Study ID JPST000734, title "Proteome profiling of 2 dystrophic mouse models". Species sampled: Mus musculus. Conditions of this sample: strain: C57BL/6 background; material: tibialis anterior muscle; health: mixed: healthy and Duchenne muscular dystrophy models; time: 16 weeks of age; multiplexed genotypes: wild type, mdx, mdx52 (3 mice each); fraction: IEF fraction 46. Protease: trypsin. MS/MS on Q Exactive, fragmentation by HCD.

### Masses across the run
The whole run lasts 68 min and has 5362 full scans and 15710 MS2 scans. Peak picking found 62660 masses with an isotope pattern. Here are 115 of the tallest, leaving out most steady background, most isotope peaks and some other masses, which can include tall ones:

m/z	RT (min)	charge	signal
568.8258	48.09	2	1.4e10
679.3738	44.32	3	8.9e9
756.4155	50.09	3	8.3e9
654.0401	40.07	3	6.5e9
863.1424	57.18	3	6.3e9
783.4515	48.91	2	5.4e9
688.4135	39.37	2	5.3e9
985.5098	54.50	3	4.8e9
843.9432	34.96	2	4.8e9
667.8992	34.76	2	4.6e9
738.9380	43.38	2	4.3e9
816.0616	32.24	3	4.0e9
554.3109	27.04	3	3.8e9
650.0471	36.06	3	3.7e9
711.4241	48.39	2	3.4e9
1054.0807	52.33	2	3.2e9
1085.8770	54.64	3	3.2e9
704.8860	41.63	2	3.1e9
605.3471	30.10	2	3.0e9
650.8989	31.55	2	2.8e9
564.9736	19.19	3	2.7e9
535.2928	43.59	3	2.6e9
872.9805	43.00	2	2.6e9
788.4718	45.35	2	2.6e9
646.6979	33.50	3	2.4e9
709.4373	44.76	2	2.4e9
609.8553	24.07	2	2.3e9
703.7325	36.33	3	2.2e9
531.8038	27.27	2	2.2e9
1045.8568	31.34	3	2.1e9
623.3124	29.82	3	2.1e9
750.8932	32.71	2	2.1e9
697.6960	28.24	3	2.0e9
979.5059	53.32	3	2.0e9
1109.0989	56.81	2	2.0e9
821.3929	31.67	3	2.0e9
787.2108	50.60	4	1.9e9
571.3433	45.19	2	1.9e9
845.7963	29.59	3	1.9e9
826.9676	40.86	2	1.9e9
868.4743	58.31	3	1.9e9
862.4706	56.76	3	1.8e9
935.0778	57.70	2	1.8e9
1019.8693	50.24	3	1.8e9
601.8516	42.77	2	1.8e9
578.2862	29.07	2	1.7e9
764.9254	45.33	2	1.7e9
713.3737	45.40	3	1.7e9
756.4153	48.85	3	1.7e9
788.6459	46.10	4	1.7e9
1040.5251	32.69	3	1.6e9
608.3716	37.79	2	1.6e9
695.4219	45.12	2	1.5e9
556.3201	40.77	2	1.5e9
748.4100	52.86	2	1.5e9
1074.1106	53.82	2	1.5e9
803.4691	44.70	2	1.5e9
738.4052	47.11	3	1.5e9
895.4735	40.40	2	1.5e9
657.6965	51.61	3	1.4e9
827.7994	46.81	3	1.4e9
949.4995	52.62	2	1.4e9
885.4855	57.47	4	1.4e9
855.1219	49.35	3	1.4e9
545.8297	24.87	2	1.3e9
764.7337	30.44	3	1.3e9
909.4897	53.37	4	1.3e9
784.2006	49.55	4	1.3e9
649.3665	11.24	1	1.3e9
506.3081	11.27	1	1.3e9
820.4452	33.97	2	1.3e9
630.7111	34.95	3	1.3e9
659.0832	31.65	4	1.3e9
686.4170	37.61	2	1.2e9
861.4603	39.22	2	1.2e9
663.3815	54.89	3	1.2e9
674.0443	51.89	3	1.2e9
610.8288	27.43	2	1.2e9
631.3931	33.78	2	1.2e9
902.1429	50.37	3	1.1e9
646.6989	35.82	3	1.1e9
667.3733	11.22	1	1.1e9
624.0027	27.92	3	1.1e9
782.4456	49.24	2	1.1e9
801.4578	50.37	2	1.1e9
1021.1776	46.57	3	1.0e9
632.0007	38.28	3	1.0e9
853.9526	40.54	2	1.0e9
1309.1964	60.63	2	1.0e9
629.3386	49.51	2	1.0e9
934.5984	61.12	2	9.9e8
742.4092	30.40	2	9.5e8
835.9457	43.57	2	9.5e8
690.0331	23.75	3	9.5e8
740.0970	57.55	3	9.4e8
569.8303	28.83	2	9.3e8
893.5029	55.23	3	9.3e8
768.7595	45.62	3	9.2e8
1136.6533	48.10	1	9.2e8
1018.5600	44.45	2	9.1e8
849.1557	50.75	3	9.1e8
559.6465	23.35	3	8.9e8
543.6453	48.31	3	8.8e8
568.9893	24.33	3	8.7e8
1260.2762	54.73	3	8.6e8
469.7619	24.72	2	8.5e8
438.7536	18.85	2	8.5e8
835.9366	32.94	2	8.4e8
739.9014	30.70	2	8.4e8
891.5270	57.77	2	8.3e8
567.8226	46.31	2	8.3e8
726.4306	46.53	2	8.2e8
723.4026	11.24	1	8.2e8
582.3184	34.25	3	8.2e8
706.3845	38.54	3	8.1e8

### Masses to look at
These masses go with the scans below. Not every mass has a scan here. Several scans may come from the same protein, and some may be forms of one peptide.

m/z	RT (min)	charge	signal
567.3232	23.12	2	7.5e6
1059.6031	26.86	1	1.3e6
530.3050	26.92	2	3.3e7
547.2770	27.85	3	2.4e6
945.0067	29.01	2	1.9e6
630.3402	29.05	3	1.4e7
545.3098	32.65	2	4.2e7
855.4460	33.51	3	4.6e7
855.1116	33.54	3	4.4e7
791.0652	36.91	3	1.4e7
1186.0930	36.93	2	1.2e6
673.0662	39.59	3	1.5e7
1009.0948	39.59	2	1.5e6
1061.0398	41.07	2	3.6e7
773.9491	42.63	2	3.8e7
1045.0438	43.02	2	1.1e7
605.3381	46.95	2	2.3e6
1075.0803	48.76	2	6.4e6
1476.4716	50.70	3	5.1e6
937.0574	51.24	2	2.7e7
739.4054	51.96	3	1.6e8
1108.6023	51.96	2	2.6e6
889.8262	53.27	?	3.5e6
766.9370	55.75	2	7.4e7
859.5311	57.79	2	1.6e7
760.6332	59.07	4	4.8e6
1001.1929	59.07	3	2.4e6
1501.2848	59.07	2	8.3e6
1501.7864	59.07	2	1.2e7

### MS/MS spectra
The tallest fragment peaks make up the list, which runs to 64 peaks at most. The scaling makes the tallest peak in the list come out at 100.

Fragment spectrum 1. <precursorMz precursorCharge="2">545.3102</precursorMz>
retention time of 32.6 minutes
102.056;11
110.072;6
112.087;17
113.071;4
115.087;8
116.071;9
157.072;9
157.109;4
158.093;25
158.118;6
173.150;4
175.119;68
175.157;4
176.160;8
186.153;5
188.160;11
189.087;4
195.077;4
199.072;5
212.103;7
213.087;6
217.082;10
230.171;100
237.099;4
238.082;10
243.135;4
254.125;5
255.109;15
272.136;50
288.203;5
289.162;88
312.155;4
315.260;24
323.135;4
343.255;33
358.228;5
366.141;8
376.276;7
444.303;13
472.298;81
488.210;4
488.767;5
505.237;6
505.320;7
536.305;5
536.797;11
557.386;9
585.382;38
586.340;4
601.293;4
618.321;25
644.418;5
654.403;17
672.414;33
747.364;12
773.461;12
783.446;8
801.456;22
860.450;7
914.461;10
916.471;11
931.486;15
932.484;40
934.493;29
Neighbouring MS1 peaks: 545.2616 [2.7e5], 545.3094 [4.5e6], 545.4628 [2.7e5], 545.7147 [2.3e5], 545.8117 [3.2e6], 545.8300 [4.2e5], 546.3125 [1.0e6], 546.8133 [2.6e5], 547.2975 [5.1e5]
Peak labels: 102.056 (imm. E); 112.087 (imm. R-NH3); 157.109 (y1-H2O); 158.093 (y1-NH3); 175.119 (y1); 189.087 (internal SE-CO); 199.072 (internal SE-H2O); 217.082 (internal SE); 230.171 (tag ion); 243.135 (internal EL); 272.136 (y2-NH3); 289.162 (y2); 315.260 (a1); 343.255 (b1); 444.303 (a2); 472.298 (b2); 488.210 (y4-NH3); 505.237 (y4); 536.305 (p-H2O 2+); 536.797 (p-NH3 2+); 557.386 (a3); 585.382 (b3); 601.293 (y5-NH3); 618.321 (y5); 644.418 (a4); 654.403 (b4-H2O); 672.414 (b4); 747.364 (y6); 773.461 (a5); 783.446 (b5-H2O); 801.456 (b5)
Matches:
  (tmt)-LELSENR, 99%

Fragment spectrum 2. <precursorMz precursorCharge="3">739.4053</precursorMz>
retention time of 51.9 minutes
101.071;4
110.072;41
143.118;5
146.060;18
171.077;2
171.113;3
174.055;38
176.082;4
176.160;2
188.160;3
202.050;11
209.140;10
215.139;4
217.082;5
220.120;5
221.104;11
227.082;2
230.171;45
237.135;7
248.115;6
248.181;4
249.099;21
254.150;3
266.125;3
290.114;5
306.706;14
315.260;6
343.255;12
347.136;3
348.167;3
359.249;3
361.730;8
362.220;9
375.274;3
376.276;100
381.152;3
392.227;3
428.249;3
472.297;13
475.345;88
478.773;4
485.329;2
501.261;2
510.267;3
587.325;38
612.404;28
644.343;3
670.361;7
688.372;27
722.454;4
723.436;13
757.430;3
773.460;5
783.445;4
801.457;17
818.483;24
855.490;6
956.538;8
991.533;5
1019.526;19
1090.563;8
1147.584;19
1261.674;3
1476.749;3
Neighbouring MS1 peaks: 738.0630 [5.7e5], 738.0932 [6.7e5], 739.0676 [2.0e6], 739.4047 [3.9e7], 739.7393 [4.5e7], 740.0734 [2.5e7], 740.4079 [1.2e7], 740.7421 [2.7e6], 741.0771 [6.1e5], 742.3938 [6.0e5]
Peak labels: 101.071 (imm. Q); 110.072 (imm. H); 143.118 (internal GL-CO); 171.113 (internal GL); 209.140 (internal HV-CO); 215.139 (internal TL); 217.082 (internal DT); 230.171 (tag ion); 237.135 (internal HV); 266.125 (internal QH); 290.114 (internal W(diox)A); 306.706 (y3 2+); 315.260 (a1); 343.255 (b1); 347.136 (internal W(diox)AG); 359.249 (y1-NH3); 362.220 (y4-NH3 2+); 376.276 (y1); 381.152 (internal DQH); 428.249 (y5 2+); 472.297 (b2); 475.345 (y2); 478.773 (y6 2+); 587.325 (b3); 612.404 (y3); 670.361 (b4-H2O); 688.372 (b4); 722.454 (y4-H2O); 723.436 (y4-NH3); 773.460 (a5); 783.445 (b5-H2O); 801.457 (b5); 855.490 (y5); 956.538 (y6); 991.533 (a6); 1019.526 (b6); 1090.563 (b7); 1147.584 (b8); 1476.749 (b11)
Matches:
  (tmt)-LEDTLW(diox)AGLTDQHVK(tmt), 90%

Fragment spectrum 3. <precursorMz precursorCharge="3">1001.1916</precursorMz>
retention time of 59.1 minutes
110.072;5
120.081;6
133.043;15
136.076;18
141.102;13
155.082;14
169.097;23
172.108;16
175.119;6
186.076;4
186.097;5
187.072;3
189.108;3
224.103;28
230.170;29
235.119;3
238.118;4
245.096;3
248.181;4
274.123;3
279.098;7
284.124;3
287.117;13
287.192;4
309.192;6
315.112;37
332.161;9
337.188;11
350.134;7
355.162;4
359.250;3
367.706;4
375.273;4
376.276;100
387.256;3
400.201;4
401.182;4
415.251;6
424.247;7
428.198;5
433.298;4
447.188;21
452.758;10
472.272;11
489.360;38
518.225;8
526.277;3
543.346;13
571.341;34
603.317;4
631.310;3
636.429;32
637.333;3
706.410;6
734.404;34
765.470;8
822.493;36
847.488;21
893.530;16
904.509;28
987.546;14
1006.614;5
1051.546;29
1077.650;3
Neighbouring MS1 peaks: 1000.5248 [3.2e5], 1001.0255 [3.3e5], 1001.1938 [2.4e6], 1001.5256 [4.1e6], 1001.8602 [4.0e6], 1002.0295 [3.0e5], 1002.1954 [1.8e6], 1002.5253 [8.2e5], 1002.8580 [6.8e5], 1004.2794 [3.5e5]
Peak labels: 120.081 (imm. F); 133.043 (imm. C(cam)); 136.076 (imm. Y); 141.102 (internal PA-CO); 155.082 (internal PG); 169.097 (internal PA); 187.072 (internal DA); 230.170 (tag ion); 245.096 (internal M(ox)P); 274.123 (internal C(cam)L); 279.098 (internal YD); 287.192 (b1); 315.112 (internal PGC(cam)); 332.161 (internal PAY); 350.134 (internal AYD); 359.250 (y1-NH3); 376.276 (y1); 387.256 (a2); 415.251 (b2); 428.198 (internal PGC(cam)L); 447.188 (internal PAYD); 472.272 (b3); 489.360 (y2); 518.225 (internal PAYDA); 543.346 (a4); 571.341 (b4); 631.310 (internal PAYDAL); 636.429 (y3); 706.410 (a5); 734.404 (b5); 765.470 (y4); 822.493 (y5); 847.488 (b6); 893.530 (y6); 904.509 (b7); 987.546 (b8-CH4SO); 1006.614 (y7); 1051.546 (b8); 1077.650 (y8)
Matches:
  (tmt)-GQGVYLGM(ox)PGC(cam)LPAYDALAGEFIK(tmt), 99%

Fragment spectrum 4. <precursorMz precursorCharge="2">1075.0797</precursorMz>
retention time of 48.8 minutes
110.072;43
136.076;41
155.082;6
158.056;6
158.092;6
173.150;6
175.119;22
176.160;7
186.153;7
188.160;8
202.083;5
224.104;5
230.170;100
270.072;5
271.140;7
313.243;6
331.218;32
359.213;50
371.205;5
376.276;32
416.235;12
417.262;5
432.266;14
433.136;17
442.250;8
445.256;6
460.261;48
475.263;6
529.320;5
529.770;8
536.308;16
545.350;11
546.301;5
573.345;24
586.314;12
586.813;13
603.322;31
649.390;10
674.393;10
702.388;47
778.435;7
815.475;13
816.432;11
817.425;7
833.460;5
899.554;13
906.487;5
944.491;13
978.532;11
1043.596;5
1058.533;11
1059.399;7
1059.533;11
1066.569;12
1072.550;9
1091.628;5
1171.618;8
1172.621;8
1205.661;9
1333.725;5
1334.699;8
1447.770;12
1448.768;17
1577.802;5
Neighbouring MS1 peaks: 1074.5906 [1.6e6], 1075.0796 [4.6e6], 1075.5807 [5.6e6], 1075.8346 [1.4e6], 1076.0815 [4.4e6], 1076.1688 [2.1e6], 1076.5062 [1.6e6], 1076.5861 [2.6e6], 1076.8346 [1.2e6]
Peak labels: 136.076 (imm. Y); 158.092 (y1-NH3); 175.119 (y1); 202.083 (internal SN); 230.170 (tag ion); 331.218 (a1); 359.213 (b1); 371.205 (y3-NH3); 432.266 (a2); 442.250 (b2-H2O); 460.261 (b2); 475.263 (y4); 545.350 (a3); 546.301 (y5); 573.345 (b3); 603.322 (y6); 674.393 (a4); 702.388 (b4); 815.475 (y8); 816.432 (b5); 944.491 (b6); 978.532 (y9); 1058.533 (b7); 1059.533 (b7 13C); 1066.569 (p-NH3 2+); 1091.628 (y10); 1171.618 (b8); 1172.621 (b8 13C); 1205.661 (y11); 1333.725 (y12); 1447.770 (b10); 1448.768 (b10 13C)
Matches:
  (tmt)-ETLENQNLYLVGASNVR, 99%

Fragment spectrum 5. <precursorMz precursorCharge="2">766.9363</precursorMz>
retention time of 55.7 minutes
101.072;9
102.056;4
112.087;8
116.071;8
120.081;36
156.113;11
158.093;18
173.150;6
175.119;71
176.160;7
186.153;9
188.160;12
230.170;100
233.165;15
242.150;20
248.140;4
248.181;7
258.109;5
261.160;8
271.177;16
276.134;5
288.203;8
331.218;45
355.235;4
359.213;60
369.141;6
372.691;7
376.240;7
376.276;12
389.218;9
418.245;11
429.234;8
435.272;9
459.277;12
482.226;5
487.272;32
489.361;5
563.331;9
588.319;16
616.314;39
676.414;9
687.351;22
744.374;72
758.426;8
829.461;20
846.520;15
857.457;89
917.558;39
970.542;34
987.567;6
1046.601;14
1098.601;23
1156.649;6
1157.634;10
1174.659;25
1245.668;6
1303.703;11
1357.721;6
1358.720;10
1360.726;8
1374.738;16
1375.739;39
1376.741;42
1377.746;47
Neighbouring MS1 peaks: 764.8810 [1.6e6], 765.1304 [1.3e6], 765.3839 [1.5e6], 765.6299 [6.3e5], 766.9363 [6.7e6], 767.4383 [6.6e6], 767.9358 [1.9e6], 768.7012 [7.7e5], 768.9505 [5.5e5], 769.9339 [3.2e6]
Peak labels: 101.072 (imm. Q); 102.056 (imm. E); 112.087 (imm. R-NH3); 120.081 (imm. F); 158.093 (y1-NH3); 175.119 (y1); 230.170 (tag ion); 233.165 (internal FL-CO); 242.150 (internal LQ); 248.140 (internal QF-CO); 258.109 (internal QE); 261.160 (internal FL); 271.177 (y2-NH3); 276.134 (internal QF); 288.203 (y2); 331.218 (a1); 355.235 (internal LLQ); 359.213 (b1); 389.218 (internal LQF); 418.245 (y3-NH3); 435.272 (y3); 459.277 (y8 2+); 487.272 (b2); 563.331 (y4); 588.319 (a3); 616.314 (b3); 676.414 (y5); 687.351 (b4); 744.374 (b5); 758.426 (p-NH3 2+); 829.461 (a6); 846.520 (y7); 857.457 (b6); 917.558 (y8); 970.542 (b7); 1046.601 (y9); 1098.601 (b8); 1156.649 (y10-H2O); 1157.634 (y10-NH3); 1174.659 (y10); 1245.668 (b9)
Matches:
  (tmt)-EQEAGLLQFLR, 99%

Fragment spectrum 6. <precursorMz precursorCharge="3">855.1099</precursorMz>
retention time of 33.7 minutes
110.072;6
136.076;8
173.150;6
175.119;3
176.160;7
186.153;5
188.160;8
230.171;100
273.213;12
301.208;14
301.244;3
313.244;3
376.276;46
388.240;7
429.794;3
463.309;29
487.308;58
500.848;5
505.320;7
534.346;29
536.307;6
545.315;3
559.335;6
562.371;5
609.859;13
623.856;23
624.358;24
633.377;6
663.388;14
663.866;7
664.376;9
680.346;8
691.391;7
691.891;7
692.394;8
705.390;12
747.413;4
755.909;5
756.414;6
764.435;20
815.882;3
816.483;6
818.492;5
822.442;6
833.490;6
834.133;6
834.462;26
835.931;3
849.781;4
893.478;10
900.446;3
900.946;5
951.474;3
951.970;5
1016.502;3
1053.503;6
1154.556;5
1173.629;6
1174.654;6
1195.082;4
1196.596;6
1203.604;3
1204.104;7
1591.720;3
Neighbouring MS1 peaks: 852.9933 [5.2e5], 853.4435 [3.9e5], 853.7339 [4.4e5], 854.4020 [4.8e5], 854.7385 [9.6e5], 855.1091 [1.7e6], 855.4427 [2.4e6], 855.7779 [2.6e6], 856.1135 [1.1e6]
Peak labels: 136.076 (imm. Y); 230.171 (tag ion); 273.213 (a1); 301.208 (b1); 376.276 (y1); 388.240 (b2); 429.794 (b4 2+); 463.309 (y2); 487.308 (b5 2+); 534.346 (y3); 559.335 (b7 2+); 623.856 (b8 2+); 624.358 (b8 2+ 13C); 663.388 (y4); 705.390 (b9 2+); 747.413 (y5-NH3); 755.909 (b10 2+); 756.414 (b10 2+ 13C); 764.435 (y5); 835.931 (b11 2+); 893.478 (y6); 900.446 (b12 2+); 900.946 (b12 2+ 13C); 1053.503 (y7); 1154.556 (y8)
Matches:
  (tmt)-ASLK(tmt)DSGEYTC(cam)ETEASK(tmt), 99%

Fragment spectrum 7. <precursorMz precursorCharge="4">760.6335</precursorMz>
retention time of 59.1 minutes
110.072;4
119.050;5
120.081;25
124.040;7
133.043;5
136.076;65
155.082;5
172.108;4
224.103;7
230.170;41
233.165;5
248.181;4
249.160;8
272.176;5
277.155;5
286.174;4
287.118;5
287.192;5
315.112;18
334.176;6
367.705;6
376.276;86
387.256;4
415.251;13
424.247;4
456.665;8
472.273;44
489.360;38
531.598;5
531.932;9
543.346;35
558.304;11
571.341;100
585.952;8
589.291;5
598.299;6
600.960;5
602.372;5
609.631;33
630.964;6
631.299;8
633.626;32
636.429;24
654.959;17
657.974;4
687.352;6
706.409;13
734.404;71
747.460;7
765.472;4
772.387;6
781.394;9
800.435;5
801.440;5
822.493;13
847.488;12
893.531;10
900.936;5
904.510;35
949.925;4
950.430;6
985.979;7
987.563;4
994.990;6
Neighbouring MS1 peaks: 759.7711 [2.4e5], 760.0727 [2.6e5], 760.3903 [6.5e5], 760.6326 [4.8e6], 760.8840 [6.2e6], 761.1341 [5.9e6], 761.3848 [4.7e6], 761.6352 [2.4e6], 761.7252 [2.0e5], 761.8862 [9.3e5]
Compared with scan 3, the neutral mass is about 37.95 Da heavier. Shared peaks include that scan's b6, b7, y1, y2, y3, y4, y5 and y6.
Peak labels: 120.081 (imm. F); 133.043 (imm. C(cam)); 136.076 (imm. Y); 155.082 (internal PG); 230.170 (tag ion); 249.160 (internal YL-CO); 277.155 (internal YL); 287.192 (b1); 315.112 (internal PGC(cam)); 334.176 (internal YLG); 376.276 (y1); 387.256 (a2); 415.251 (b2); 472.273 (b3); 489.360 (y2); 543.346 (a4); 571.341 (b4); 636.429 (y3); 706.409 (a5); 734.404 (b5); 747.460 (y4-H2O); 765.472 (y4); 772.387 (y12-H2O 2+); 781.394 (y12 2+); 822.493 (y5); 847.488 (b6); 893.531 (y6); 904.510 (b7); 985.979 (y16-H2O 2+); 994.990 (y16 2+)
Matches:
  (tmt)-GQGVYLGM(ox)PGC(cam)LPAYDALAGEFIK(tmt) and a calcium ion in place of two protons (+37.947 Da), position not fixed by the fragments, 55%
  (tmt)-GQGVYLGMP(ox)GC(cam)LPAYDALAGEFIK(tmt) + a calcium ion in place of two protons (+37.947 Da) (site open), 35%
These differ only in where the modification sits.

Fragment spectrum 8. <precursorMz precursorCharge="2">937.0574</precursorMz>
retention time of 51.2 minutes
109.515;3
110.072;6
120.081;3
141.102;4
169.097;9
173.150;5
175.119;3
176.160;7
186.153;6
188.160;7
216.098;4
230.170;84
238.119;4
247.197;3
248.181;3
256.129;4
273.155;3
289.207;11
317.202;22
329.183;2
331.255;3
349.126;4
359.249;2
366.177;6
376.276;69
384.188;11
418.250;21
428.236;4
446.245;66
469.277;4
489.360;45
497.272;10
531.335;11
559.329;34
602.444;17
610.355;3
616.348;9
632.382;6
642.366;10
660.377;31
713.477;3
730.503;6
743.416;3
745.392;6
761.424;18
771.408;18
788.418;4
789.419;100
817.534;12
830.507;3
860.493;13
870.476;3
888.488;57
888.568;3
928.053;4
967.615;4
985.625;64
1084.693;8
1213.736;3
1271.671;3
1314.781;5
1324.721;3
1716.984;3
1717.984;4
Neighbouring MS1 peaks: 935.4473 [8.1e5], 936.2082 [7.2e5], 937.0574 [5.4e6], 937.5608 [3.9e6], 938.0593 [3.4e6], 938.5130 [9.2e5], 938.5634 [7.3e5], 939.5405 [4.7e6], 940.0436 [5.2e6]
Peak labels: 141.102 (internal PA-CO); 169.097 (internal PA); 216.098 (internal SQ); 230.170 (tag ion); 238.119 (internal PAS-H2O); 256.129 (internal PAS); 289.207 (a1); 317.202 (b1); 329.183 (internal SQI); 359.249 (y1-NH3); 376.276 (y1); 384.188 (internal PASQ); 418.250 (a2); 428.236 (b2-H2O); 446.245 (b2); 489.360 (y2); 497.272 (internal PASQI); 531.335 (a3); 559.329 (b3); 602.444 (y3); 610.355 (internal PASQIL); 632.382 (a4); 642.366 (b4-H2O); 660.377 (b4); 713.477 (y4-NH3); 730.503 (y4); 761.424 (a5); 771.408 (b5-H2O); 789.419 (b5); 817.534 (y5); 860.493 (a6); 870.476 (b6-H2O); 888.488 (b6); 888.568 (y6); 928.053 (p-H2O 2+); 967.615 (y7-H2O); 985.625 (y7); 1084.693 (y8); 1213.736 (y9); 1271.671 (b10); 1314.781 (y10)
Matches:
  (tmt)-SELTEVPASQILK(tmt), 99%

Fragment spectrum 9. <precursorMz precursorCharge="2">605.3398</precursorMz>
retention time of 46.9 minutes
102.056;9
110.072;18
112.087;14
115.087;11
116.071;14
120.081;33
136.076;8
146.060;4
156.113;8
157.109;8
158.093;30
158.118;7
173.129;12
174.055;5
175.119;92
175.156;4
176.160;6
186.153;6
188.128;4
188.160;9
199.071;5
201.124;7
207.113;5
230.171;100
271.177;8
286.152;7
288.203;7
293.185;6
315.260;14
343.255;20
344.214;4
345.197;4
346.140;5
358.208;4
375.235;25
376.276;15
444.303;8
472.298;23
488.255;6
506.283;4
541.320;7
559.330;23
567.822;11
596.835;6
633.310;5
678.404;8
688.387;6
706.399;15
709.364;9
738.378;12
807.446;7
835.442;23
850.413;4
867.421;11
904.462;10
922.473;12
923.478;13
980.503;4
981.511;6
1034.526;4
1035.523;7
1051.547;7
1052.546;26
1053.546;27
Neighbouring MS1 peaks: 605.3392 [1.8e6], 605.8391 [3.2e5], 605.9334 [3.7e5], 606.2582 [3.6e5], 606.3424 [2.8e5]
Peak labels: 102.056 (imm. E); 112.087 (imm. R-NH3); 120.081 (imm. F); 157.109 (y1-H2O); 158.093 (y1-NH3); 173.129 (internal SL-CO); 175.119 (y1); 201.124 (internal SL); 230.171 (tag ion); 271.177 (y2-NH3); 288.203 (y2); 315.260 (a1); 343.255 (b1); 358.208 (y3-NH3); 375.235 (y3); 444.303 (a2); 472.298 (b2); 541.320 (b3-H2O); 559.330 (b3); 678.404 (a4); 688.387 (b4-H2O); 706.399 (b4); 738.378 (y6); 807.446 (a5); 835.442 (b5); 867.421 (y7); 904.462 (b6-H2O); 922.473 (b6); 923.478 (b6 13C)
Matches:
  (tmt)-LESFESLR, 99%

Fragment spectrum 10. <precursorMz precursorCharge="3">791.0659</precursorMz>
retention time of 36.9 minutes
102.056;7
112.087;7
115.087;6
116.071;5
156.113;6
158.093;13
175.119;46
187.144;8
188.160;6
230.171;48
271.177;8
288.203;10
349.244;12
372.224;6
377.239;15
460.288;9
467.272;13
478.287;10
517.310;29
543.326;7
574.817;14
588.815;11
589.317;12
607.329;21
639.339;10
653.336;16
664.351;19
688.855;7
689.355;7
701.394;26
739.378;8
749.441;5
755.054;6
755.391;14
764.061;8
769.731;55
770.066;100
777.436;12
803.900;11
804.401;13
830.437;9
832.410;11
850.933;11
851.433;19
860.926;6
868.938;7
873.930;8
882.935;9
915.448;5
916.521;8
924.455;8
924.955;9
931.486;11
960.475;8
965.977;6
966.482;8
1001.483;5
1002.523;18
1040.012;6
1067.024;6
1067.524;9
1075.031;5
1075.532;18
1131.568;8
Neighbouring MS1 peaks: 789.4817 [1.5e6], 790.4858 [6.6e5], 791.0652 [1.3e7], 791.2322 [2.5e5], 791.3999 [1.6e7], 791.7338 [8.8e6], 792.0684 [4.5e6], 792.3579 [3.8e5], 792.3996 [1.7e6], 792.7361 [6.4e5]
Peak labels: 102.056 (imm. E); 112.087 (imm. R-NH3); 158.093 (y1-NH3); 175.119 (y1); 230.171 (tag ion); 271.177 (y2-NH3); 288.203 (y2); 349.244 (a1); 372.224 (y3-NH3); 377.239 (b1); 460.288 (y4); 467.272 (b6 2+); 478.287 (b2); 543.326 (y5-CH4SO); 588.815 (b8 2+); 589.317 (b3-H2O); 607.329 (b3); 653.336 (b9 2+); 664.351 (b4); 688.855 (b10 2+); 689.355 (b10 2+ 13C); 701.394 (y7-CH4SO); 739.378 (b11 2+); 749.441 (a5); 769.731 (p-CH4SO 3+); 770.066 (p-CH4SO 3+ 13C); 777.436 (b5); 803.900 (b12 2+); 804.401 (b12 2+ 13C); 830.437 (y8-CH4SO); 832.410 (b13 2+); 873.930 (b14-H2O 2+); 882.935 (b14 2+); 931.486 (y9-CH4SO); 1002.523 (y10-CH4SO); 1131.568 (y11-CH4SO)
Matches:
  (tmt)-FTEGLRNEEATEGTM(ox)ATLR, 99%

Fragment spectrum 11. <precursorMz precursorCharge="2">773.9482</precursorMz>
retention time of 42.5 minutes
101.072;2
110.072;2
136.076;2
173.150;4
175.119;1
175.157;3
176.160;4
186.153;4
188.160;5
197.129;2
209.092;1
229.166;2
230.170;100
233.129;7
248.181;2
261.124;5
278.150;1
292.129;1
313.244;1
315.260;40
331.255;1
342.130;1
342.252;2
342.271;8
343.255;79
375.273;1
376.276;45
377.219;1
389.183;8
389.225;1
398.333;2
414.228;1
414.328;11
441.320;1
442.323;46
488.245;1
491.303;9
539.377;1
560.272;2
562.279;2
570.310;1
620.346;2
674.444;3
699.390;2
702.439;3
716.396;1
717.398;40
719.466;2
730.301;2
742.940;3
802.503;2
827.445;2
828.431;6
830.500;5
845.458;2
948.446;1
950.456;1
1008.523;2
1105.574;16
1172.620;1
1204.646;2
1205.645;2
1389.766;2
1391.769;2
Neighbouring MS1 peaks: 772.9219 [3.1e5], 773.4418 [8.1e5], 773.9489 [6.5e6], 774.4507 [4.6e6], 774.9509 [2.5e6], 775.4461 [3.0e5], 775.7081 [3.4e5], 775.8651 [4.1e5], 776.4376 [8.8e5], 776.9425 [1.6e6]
Peak labels: 101.072 (imm. Q); 136.076 (imm. Y); 197.129 (internal VP); 230.170 (tag ion); 233.129 (internal PY-CO); 261.124 (internal PY); 292.129 (internal YQ); 315.260 (a1); 342.130 (internal PED); 343.255 (b1); 376.276 (y1); 389.183 (internal PYQ); 414.228 (y5-H2O 2+); 414.328 (a2); 442.323 (b2); 491.303 (y2); 539.377 (b3); 620.346 (y3); 674.444 (a4); 699.390 (y4-H2O); 702.439 (b4); 717.398 (y4); 730.301 (internal PYQPED); 802.503 (a5); 827.445 (y5-H2O); 828.431 (y5-NH3); 830.500 (b5); 845.458 (y5); 1008.523 (y6); 1105.574 (y7); 1204.646 (y8); 1205.645 (y8 13C)
Matches:
  (tmt)-IVPYQPEDK(tmt), 99%

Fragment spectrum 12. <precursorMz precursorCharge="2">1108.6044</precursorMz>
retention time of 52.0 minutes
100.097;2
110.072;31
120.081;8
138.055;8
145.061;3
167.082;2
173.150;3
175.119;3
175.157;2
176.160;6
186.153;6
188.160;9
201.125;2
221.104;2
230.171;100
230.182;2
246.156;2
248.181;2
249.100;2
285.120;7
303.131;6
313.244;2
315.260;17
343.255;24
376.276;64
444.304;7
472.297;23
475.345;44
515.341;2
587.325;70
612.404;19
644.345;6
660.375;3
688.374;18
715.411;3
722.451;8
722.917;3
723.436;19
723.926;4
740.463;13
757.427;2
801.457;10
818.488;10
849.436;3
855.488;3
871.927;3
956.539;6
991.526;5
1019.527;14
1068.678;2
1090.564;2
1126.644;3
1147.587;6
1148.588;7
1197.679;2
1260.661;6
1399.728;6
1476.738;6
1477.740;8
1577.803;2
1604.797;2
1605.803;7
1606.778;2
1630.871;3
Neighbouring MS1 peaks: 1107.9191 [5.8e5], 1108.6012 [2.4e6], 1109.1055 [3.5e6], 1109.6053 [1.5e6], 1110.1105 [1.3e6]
Same neutral mass as scan 2, in a different charge state and at about the same time. Recurring here: that scan's b7, b8, b11, y1, y2, y3, y5 and y6.
Peak labels: 110.072 (imm. H); 230.171 (tag ion); 315.260 (a1); 343.255 (b1); 376.276 (y1); 444.304 (a2); 472.297 (b2); 475.345 (y2); 587.325 (b3); 612.404 (y3); 660.375 (a4); 688.374 (b4); 722.451 (y4-H2O); 723.436 (y4-NH3); 740.463 (y4); 801.457 (b5); 855.488 (y5); 956.539 (y6); 991.526 (a6); 1019.527 (b6); 1090.564 (b7); 1126.644 (y8); 1147.587 (b8); 1148.588 (b8 13C); 1197.679 (y9); 1260.661 (b9); 1476.738 (b11); 1477.740 (b11 13C); 1604.797 (b12)
Matches:
  (tmt)-LEDTLW(diox)AGLTDQHVK(tmt), 90%

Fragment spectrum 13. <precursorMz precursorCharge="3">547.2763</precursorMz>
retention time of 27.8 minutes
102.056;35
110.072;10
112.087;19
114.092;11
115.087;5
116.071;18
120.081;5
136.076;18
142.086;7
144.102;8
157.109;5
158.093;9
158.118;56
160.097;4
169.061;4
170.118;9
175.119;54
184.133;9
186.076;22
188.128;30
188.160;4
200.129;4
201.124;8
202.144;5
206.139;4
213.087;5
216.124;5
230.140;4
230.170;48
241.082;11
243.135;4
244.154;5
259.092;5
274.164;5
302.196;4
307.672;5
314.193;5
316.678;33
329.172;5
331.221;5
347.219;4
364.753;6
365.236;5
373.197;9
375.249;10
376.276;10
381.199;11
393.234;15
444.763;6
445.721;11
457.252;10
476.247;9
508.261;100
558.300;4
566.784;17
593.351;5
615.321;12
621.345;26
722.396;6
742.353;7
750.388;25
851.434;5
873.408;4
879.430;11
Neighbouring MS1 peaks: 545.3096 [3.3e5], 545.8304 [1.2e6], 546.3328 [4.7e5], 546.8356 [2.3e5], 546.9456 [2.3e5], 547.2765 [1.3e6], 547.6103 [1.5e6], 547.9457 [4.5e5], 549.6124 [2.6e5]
Peak labels: 102.056 (imm. E); 112.087 (imm. R-NH3); 136.076 (imm. Y); 157.109 (y1-H2O); 158.093 (y1-NH3); 175.119 (y1); 230.170 (tag ion); 241.082 (internal EE-H2O); 243.135 (internal IE); 259.092 (internal EE); 307.672 (y5-H2O 2+); 314.193 (y2-NH3); 316.678 (y5 2+); 331.221 (y2); 365.236 (a1); 381.199 (y6 2+); 393.234 (b1); 445.721 (y7 2+); 457.252 (y3-NH3); 508.261 (b2); 558.300 (y4-NH3); 566.784 (y9 2+); 593.351 (a3); 615.321 (y5-NH3); 621.345 (b3); 722.396 (a4); 750.388 (b4); 851.434 (a5); 873.408 (y7-NH3); 879.430 (b5)
Matches:
  (tmt)-YDIEEEGTE(me)RR, 90%

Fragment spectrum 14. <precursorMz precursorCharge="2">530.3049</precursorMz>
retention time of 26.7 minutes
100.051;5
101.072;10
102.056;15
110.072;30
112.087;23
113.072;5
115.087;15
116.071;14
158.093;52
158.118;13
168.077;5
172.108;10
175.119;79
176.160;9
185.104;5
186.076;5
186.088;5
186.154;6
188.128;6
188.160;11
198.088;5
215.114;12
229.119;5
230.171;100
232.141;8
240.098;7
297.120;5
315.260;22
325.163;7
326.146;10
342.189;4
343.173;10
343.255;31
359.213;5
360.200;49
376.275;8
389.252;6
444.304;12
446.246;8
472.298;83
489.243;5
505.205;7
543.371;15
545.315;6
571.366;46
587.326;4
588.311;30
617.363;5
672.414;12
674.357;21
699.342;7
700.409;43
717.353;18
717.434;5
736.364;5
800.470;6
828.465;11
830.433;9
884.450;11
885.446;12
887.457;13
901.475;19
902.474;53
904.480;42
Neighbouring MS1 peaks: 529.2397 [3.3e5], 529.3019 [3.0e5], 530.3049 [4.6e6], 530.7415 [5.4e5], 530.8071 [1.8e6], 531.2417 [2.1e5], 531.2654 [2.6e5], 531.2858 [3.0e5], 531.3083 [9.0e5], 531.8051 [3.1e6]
Peak labels: 101.072 (imm. Q); 102.056 (imm. E); 112.087 (imm. R-NH3); 158.093 (y1-NH3); 175.119 (y1); 186.088 (internal QG); 215.114 (y2-NH3); 229.119 (internal EV); 230.171 (tag ion); 232.141 (y2); 315.260 (a1); 342.189 (y3-H2O); 343.173 (y3-NH3); 343.255 (b1); 360.200 (y3); 444.304 (a2); 472.298 (b2); 489.243 (y4); 543.371 (a3); 571.366 (b3); 588.311 (y5); 672.414 (a4); 699.342 (y6-H2O); 700.409 (b4); 717.353 (y6); 800.470 (a5); 828.465 (b5)
Matches:
  (tmt)-LEVEQGR, 99%

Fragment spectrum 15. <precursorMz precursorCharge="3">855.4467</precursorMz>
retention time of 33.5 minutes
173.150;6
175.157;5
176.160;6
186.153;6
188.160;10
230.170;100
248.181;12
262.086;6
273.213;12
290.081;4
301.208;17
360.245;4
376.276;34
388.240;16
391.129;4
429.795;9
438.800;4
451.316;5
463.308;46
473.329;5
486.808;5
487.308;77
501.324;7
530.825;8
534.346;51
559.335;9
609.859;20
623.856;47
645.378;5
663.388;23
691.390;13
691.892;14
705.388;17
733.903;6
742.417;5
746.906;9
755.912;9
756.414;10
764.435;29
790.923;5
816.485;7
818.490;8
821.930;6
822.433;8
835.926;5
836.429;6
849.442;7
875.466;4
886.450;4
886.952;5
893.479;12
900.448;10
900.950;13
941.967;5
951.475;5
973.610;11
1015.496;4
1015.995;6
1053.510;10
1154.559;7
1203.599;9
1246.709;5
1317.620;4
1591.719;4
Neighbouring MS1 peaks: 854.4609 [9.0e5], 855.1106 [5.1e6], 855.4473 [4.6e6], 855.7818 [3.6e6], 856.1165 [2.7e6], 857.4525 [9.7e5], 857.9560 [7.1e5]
Peak labels: 230.170 (tag ion); 262.086 (internal TC(cam)); 273.213 (a1); 290.081 (internal C(cam)E); 301.208 (b1); 360.245 (a2); 376.276 (y1); 388.240 (b2); 391.129 (internal TC(cam)E); 429.795 (b4 2+); 463.308 (y2); 473.329 (a3); 487.308 (b5 2+); 501.324 (b3); 530.825 (b6 2+); 534.346 (y3); 559.335 (b7 2+); 623.856 (b8 2+); 645.378 (y4-H2O); 663.388 (y4); 705.388 (b9 2+); 746.906 (b10-H2O 2+); 755.912 (b10 2+); 756.414 (b10 2+ 13C); 764.435 (y5); 835.926 (b11 2+); 836.429 (b11 2+ 13C); 849.442 (p-NH3 3+); 875.466 (y6-H2O); 893.479 (y6); 900.448 (b12 2+); 900.950 (b12 2+ 13C); 941.967 (b13-H2O 2+); 973.610 (b5); 1015.496 (b14 2+); 1015.995 (b14 2+ 13C); 1053.510 (y7); 1154.559 (y8); 1246.709 (b8); 1317.620 (y9)
Matches:
  (tmt)-ASLK(tmt)DSGEYTC(cam)ETEASK(tmt) with an M+1 precursor, 99%

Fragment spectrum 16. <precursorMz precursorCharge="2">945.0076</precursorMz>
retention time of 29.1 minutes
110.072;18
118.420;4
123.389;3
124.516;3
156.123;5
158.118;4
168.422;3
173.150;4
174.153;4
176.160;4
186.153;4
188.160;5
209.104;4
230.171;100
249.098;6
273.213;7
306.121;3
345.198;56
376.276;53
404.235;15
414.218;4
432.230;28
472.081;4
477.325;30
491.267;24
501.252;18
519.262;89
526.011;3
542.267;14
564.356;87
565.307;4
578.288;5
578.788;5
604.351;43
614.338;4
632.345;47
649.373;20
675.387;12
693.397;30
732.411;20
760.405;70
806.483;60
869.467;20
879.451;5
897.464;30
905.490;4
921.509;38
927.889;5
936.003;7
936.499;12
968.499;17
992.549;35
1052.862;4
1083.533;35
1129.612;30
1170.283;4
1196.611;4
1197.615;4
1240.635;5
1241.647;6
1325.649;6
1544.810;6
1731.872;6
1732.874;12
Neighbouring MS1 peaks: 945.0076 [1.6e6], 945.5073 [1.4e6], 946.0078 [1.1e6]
Peak labels: 110.072 (imm. H); 209.104 (internal HA); 230.171 (tag ion); 345.198 (b1); 376.276 (y1); 404.235 (a2); 414.218 (b2-H2O); 432.230 (b2); 477.325 (y2); 491.267 (a3); 501.252 (b3-H2O); 519.262 (b3); 542.267 (b8 2+); 564.356 (y3); 565.307 (y8 2+); 604.351 (a4); 614.338 (b4-H2O); 632.345 (b4); 675.387 (y4-H2O); 693.397 (y4); 732.411 (a5); 760.405 (b5); 806.483 (y5); 869.467 (a6); 879.451 (b6-H2O); 897.464 (b6); 921.509 (y6); 936.003 (p-H2O 2+); 936.499 (p-NH3 2+); 968.499 (b7); 992.549 (y7); 1083.533 (b8); 1129.612 (y8); 1196.611 (b9); 1197.615 (b9 13C); 1240.635 (y9-NH3); 1241.647 (y9-NH3 13C); 1325.649 (b10); 1544.810 (y12)
Matches:
  (tmt)-DSSIQHADLESTK(tmt), 99%

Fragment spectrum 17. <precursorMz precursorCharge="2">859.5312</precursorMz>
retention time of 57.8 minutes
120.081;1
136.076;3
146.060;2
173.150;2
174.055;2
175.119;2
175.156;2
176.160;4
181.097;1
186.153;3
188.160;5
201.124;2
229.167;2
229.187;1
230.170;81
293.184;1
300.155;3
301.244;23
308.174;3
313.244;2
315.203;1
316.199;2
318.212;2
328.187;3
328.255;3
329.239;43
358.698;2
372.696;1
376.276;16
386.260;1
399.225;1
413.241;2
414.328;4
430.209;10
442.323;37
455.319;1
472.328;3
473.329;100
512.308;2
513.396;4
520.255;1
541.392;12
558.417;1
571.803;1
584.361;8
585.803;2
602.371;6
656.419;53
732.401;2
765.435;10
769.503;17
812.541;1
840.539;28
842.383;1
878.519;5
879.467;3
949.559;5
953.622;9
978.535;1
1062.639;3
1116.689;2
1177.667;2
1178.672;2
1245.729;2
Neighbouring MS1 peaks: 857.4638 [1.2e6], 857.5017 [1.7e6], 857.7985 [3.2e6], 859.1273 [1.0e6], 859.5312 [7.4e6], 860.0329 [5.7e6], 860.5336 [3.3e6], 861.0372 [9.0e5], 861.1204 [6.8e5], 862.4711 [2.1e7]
Peak labels: 136.076 (imm. Y); 230.170 (tag ion); 300.155 (internal DLA); 301.244 (a1); 328.187 (internal LVD); 329.239 (b1); 376.276 (y1); 399.225 (internal VDLA); 413.241 (internal DLAI); 414.328 (a2); 442.323 (b2); 455.319 (y2-H2O); 473.329 (y2); 513.396 (a3); 541.392 (b3); 584.361 (y3-H2O); 602.371 (y3); 656.419 (b4); 765.435 (y4); 769.503 (b5); 812.541 (a6); 840.539 (b6); 878.519 (y5); 949.559 (y6); 953.622 (b7); 1062.639 (y7); 1116.689 (b8); 1177.667 (y8); 1178.672 (y8 13C); 1245.729 (b9)
Matches:
  (tmt)-VLVDLAIYEPK(tmt), 99%

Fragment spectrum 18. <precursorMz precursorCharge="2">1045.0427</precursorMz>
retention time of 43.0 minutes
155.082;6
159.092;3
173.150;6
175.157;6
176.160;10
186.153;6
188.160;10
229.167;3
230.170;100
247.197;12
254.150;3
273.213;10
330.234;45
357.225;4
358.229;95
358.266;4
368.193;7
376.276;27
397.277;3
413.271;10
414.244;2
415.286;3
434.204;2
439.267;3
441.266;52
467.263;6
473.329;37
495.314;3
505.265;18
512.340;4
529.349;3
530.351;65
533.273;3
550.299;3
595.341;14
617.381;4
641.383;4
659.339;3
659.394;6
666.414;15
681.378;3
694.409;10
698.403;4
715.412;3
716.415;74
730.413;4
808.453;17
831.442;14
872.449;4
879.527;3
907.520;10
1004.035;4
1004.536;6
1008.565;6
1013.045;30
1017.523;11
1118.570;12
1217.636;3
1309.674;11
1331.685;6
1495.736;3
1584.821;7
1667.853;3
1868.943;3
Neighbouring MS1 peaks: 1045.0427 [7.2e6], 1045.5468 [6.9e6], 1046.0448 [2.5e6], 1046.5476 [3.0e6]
Peak labels: 155.082 (internal PG); 159.092 (imm. W); 230.170 (tag ion); 254.150 (internal PGV); 330.234 (a1); 358.229 (b1); 358.266 (y1-H2O); 368.193 (internal PGVN); 376.276 (y1); 441.266 (b2-CH4SO); 467.263 (internal PGVNV); 473.329 (y2); 505.265 (b2); 512.340 (y3-H2O); 530.351 (y3); 595.341 (b4-CH4SO); 641.383 (y4-H2O); 659.339 (b4); 659.394 (y4); 694.409 (b5-CH4SO); 698.403 (y5-H2O); 716.415 (y5); 808.453 (b6-CH4SO); 831.442 (y6); 872.449 (b6); 907.520 (b7-CH4SO); 1008.565 (b8-CH4SO); 1013.045 (p-CH4SO 2+); 1017.523 (y7); 1118.570 (y8); 1217.636 (y9); 1309.674 (b10-CH4SO); 1331.685 (y10); 1495.736 (b12-CH4SO); 1584.821 (y13); 1667.853 (y14-CH4SO)
Matches:
  (tmt)-QM(ox)PGVNVTWDGEGPK(tmt), 99%

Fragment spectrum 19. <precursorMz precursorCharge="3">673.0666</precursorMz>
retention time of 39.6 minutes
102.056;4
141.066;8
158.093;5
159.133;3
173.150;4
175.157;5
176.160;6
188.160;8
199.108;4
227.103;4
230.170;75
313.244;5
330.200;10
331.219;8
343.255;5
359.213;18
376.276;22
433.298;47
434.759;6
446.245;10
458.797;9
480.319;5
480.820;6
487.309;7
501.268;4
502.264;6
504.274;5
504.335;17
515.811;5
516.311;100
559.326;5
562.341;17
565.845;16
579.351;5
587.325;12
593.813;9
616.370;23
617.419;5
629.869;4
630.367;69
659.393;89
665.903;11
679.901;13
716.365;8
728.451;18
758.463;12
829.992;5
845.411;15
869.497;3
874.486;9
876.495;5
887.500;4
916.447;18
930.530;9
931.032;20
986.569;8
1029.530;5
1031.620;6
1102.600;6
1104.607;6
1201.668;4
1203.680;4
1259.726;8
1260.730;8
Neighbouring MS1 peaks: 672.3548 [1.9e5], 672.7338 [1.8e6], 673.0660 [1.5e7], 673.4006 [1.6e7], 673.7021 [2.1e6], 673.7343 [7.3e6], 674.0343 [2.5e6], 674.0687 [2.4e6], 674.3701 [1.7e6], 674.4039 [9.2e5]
Peak labels: 102.056 (imm. E); 199.108 (internal PE-CO); 227.103 (internal PE); 230.170 (tag ion); 330.200 (y4 2+); 331.219 (a1); 359.213 (b1); 376.276 (y1); 433.298 (y2); 446.245 (b2); 458.797 (b4 2+); 516.311 (b5 2+); 559.326 (b3); 562.341 (y3); 565.845 (b6 2+); 630.367 (b7 2+); 659.393 (y4); 679.901 (b8 2+); 758.463 (y5); 829.992 (y11 2+); 869.497 (y6-H2O); 887.500 (y6); 986.569 (y7); 1031.620 (b5); 1259.726 (b7); 1260.730 (b7 13C)
Matches:
  (tmt)-ESLK(tmt)DVEVPEGK(tmt), 99%

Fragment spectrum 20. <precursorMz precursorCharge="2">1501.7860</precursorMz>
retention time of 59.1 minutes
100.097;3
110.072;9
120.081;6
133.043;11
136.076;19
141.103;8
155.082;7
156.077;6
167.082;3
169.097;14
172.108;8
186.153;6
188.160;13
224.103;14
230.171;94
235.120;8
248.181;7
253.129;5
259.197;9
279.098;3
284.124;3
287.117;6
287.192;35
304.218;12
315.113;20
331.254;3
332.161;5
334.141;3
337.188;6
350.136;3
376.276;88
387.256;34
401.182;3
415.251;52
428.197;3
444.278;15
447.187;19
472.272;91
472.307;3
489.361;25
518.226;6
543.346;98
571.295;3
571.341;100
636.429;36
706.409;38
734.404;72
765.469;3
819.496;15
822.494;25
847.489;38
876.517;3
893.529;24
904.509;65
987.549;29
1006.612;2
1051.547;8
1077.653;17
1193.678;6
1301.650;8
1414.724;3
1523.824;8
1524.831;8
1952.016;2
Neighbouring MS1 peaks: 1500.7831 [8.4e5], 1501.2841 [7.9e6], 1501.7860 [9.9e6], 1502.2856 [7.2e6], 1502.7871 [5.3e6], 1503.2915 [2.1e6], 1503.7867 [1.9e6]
Peak labels: 120.081 (imm. F); 133.043 (imm. C(cam)); 136.076 (imm. Y); 141.103 (internal PA-CO); 155.082 (internal PG); 169.097 (internal PA); 230.171 (tag ion); 259.197 (a1); 279.098 (internal YD); 287.192 (b1); 315.113 (internal PGC(cam)); 332.161 (internal PAY); 334.141 (internal GEF); 350.136 (internal AYD); 376.276 (y1); 387.256 (a2); 415.251 (b2); 428.197 (internal PGC(cam)L); 444.278 (a3); 447.187 (internal PAYD); 472.272 (b3); 489.361 (y2); 518.226 (internal PAYDA); 543.346 (a4); 571.341 (b4); 636.429 (y3); 706.409 (a5); 734.404 (b5); 765.469 (y4); 819.496 (a6); 822.494 (y5); 847.489 (b6); 876.517 (a7); 893.529 (y6); 904.509 (b7); 987.549 (b8-CH4SO); 1006.612 (y7); 1051.547 (b8); 1077.653 (y8); 1301.650 (b11-CH4SO); 1523.824 (y12); 1524.831 (y12 13C)
Matches:
  (tmt)-GQGVYLGM(ox)PGC(cam)LPAYDALAGEFIK(tmt) with an M+1 precursor, 95%

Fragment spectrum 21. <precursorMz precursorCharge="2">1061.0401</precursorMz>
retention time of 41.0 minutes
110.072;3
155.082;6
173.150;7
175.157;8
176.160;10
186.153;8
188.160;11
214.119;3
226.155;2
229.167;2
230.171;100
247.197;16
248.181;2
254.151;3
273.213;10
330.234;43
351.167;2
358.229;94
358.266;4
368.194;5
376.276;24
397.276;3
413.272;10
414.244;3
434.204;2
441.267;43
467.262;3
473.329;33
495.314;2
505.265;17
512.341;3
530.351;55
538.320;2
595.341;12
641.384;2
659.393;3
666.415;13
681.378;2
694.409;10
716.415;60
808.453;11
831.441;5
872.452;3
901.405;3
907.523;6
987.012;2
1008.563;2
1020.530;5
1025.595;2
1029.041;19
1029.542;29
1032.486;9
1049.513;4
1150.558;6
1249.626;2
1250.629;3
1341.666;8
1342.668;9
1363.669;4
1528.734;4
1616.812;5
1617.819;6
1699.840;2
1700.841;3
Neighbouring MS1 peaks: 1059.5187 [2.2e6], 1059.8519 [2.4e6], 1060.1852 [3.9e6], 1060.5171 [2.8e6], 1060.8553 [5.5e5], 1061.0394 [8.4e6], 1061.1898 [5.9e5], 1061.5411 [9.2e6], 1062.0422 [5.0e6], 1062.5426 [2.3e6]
Relative to scan 18, the neutral mass is about 31.99 Da heavier. Shared peaks include that scan's b2, b6, y1, y2, y3, y4, y5 and y6. Moved by the same mass: scan 18's y7 to 1049.513, y8 to 1150.558, y9 to 1249.626, y10 to 1363.669, y13 to 1616.812.
Peak labels: 155.082 (internal PG); 214.119 (internal VN); 230.171 (tag ion); 254.151 (internal PGV); 330.234 (a1); 358.229 (b1); 358.266 (y1-H2O); 368.194 (internal PGVN); 376.276 (y1); 441.267 (b2-CH4SO); 467.262 (internal PGVNV); 473.329 (y2); 505.265 (b2); 512.341 (y3-H2O); 530.351 (y3); 538.320 (b3-CH4SO); 595.341 (b4-CH4SO); 641.384 (y4-H2O); 659.393 (y4); 694.409 (b5-CH4SO); 716.415 (y5); 808.453 (b6-CH4SO); 831.441 (y6); 872.452 (b6); 907.523 (b7-CH4SO); 1008.563 (b8-CH4SO); 1029.041 (p-CH4SO 2+); 1029.542 (p-CH4SO 2+ 13C); 1032.486 (y7-NH3); 1049.513 (y7); 1150.558 (y8); 1249.626 (y9); 1250.629 (y9 13C); 1341.666 (b10-CH4SO); 1342.668 (b10-CH4SO 13C); 1363.669 (y10); 1616.812 (y13); 1617.819 (y13 13C); 1699.840 (y14-CH4SO); 1700.841 (y14-CH4SO 13C)
Matches:
  (tmt)-QM(ox)PGVNVTW(diox)DGEGPK(tmt), 90%

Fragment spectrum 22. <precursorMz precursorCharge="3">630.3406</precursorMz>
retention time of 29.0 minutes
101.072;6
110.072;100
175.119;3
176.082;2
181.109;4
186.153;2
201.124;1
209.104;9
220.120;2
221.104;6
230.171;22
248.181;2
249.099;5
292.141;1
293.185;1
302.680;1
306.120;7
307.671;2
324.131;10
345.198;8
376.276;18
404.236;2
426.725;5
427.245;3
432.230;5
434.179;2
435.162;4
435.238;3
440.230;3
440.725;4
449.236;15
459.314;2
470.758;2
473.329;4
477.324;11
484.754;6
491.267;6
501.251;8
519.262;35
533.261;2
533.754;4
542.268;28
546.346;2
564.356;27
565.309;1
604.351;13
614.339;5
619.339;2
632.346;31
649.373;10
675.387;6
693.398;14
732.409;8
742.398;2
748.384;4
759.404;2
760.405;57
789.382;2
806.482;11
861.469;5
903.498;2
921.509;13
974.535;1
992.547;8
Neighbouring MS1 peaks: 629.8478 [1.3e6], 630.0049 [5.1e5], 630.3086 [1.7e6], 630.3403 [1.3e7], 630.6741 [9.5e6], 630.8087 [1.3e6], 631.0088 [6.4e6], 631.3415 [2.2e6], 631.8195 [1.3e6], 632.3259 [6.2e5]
The same neutral mass as scan 16, at another charge and at about the same time. Recurring here: that scan's y1, y2, y3, y4, y5, y6, y7 and y8 2+.
Peak labels: 101.072 (imm. Q); 110.072 (imm. H); 181.109 (internal HA-CO); 201.124 (internal SI); 209.104 (internal HA); 230.171 (tag ion); 324.131 (internal HAD); 345.198 (b1); 376.276 (y1); 404.236 (a2); 432.230 (b2); 440.230 (b6-H2O 2+); 440.725 (b6-NH3 2+); 449.236 (b6 2+); 459.314 (y2-H2O); 477.324 (y2); 484.754 (b7 2+); 491.267 (a3); 501.251 (b3-H2O); 519.262 (b3); 533.261 (b8-H2O 2+); 533.754 (b8-NH3 2+); 542.268 (b8 2+); 546.346 (y3-H2O); 564.356 (y3); 565.309 (y8 2+); 604.351 (a4); 614.339 (b4-H2O); 632.346 (b4); 675.387 (y4-H2O); 693.398 (y4); 732.409 (a5); 742.398 (b5-H2O); 760.405 (b5); 806.482 (y5); 903.498 (y6-H2O); 921.509 (y6); 974.535 (y7-H2O); 992.547 (y7)
Matches:
  (tmt)-DSSIQHADLESTK(tmt), 99%

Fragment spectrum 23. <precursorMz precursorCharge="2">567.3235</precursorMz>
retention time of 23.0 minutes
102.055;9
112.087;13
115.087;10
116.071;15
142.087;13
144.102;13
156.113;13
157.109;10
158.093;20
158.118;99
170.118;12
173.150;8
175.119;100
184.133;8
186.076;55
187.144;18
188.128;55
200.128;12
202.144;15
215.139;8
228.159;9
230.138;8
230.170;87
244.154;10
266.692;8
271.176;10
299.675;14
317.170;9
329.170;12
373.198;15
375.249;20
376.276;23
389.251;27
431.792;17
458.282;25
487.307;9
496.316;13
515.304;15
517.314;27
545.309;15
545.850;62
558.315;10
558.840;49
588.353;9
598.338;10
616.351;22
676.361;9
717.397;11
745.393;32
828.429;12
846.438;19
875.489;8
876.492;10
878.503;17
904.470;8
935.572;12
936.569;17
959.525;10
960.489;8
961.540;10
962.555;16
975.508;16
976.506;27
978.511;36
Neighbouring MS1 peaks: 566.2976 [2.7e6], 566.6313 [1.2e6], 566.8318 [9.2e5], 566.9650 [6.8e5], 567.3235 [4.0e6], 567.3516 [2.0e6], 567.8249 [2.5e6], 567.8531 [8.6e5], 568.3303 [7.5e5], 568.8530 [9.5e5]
Peak labels: 102.055 (imm. E); 112.087 (imm. R-NH3); 157.109 (y1-H2O); 158.093 (y1-NH3); 175.119 (y1); 230.170 (tag ion); 271.176 (y2-NH3); 373.198 (b4 2+); 389.251 (y3); 458.282 (b1); 487.307 (a2); 515.304 (b2); 558.315 (p-H2O 2+); 588.353 (a3); 598.338 (b3-H2O); 616.351 (b3); 676.361 (y6); 717.397 (a4); 745.393 (b4); 828.429 (b5-H2O); 846.438 (b5); 959.525 (b6)
Matches:
  (tmt)-K(succ)GTETLR, 90%

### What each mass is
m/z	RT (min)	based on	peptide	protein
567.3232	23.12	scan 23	(tmt)-K(succ)GTETLR	Obscn
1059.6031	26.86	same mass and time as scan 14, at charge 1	(tmt)-LEVEQGR	a variant or close relative of Obscn
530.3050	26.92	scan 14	(tmt)-LEVEQGR	a variant or close relative of Obscn
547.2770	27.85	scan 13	(tmt)-YDIEEEGTE(me)RR	Obscn
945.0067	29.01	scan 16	(tmt)-DSSIQHADLESTK(tmt)	Myoc
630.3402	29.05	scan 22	(tmt)-DSSIQHADLESTK(tmt)	Myoc
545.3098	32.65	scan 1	(tmt)-LELSENR	Anp32a (or a close relative)
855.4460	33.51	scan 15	(tmt)-ASLK(tmt)DSGEYTC(cam)ETEASK(tmt) with an M+1 precursor	Obscn
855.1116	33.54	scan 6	(tmt)-ASLK(tmt)DSGEYTC(cam)ETEASK(tmt)	Obscn
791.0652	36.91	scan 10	(tmt)-FTEGLRNEEATEGTM(ox)ATLR	Obscn
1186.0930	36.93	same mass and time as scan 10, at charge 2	(tmt)-FTEGLRNEEATEGTM(ox)ATLR	Obscn
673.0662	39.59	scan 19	(tmt)-ESLK(tmt)DVEVPEGK(tmt)	Obscn
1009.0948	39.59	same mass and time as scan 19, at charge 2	(tmt)-ESLK(tmt)DVEVPEGK(tmt)	Obscn
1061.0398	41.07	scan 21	(tmt)-QM(ox)PGVNVTW(diox)DGEGPK(tmt)	Pdhx
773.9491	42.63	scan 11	(tmt)-IVPYQPEDK(tmt)	Obscn
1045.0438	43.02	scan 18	(tmt)-QM(ox)PGVNVTWDGEGPK(tmt)	Pdhx
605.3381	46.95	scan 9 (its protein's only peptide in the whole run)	(tmt)-LESFESLR	Arhgef2 (rests on one peptide)
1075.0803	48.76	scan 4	(tmt)-ETLENQNLYLVGASNVR	Ano10
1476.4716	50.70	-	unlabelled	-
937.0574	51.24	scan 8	(tmt)-SELTEVPASQILK(tmt)	Myoc
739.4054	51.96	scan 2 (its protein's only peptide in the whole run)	(tmt)-LEDTLW(diox)AGLTDQHVK(tmt)	Acaa2 (rests on one peptide)
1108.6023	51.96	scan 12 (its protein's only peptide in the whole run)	(tmt)-LEDTLW(diox)AGLTDQHVK(tmt)	Acaa2 (rests on one peptide)
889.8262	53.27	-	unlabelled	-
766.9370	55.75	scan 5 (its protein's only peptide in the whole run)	(tmt)-EQEAGLLQFLR	Hspbp1 (rests on one peptide)
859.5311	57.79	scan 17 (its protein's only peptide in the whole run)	(tmt)-VLVDLAIYEPK(tmt)	Mrpl20 (rests on one peptide)
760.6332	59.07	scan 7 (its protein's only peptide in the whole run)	(tmt)-GQGVYLGM(ox)PGC(cam)LPAYDALAGEFIK(tmt) and a calcium ion in place of two protons (+37.947 Da), position not fixed by the fragments (site uncertain)	Erp29 (rests on one peptide)
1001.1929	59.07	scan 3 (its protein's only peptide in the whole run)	(tmt)-GQGVYLGM(ox)PGC(cam)LPAYDALAGEFIK(tmt)	Erp29 (rests on one peptide)
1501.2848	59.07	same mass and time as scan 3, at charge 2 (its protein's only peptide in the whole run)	(tmt)-GQGVYLGM(ox)PGC(cam)LPAYDALAGEFIK(tmt)	Erp29 (rests on one peptide)
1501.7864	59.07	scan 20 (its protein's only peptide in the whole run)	(tmt)-GQGVYLGM(ox)PGC(cam)LPAYDALAGEFIK(tmt) with an M+1 precursor	Erp29 (rests on one peptide)

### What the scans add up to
- Scans 6, 10, 11, 13, 14, 15, 19 and 23: 7 peptides of Obscurin (Obscn, A2AAJ9) or of its close relatives.
- Scans 8, 16 and 22: 2 peptides of Myocilin (Myoc, O70624). These scans cover residues 63-75 and 203-215 of its 490 residues.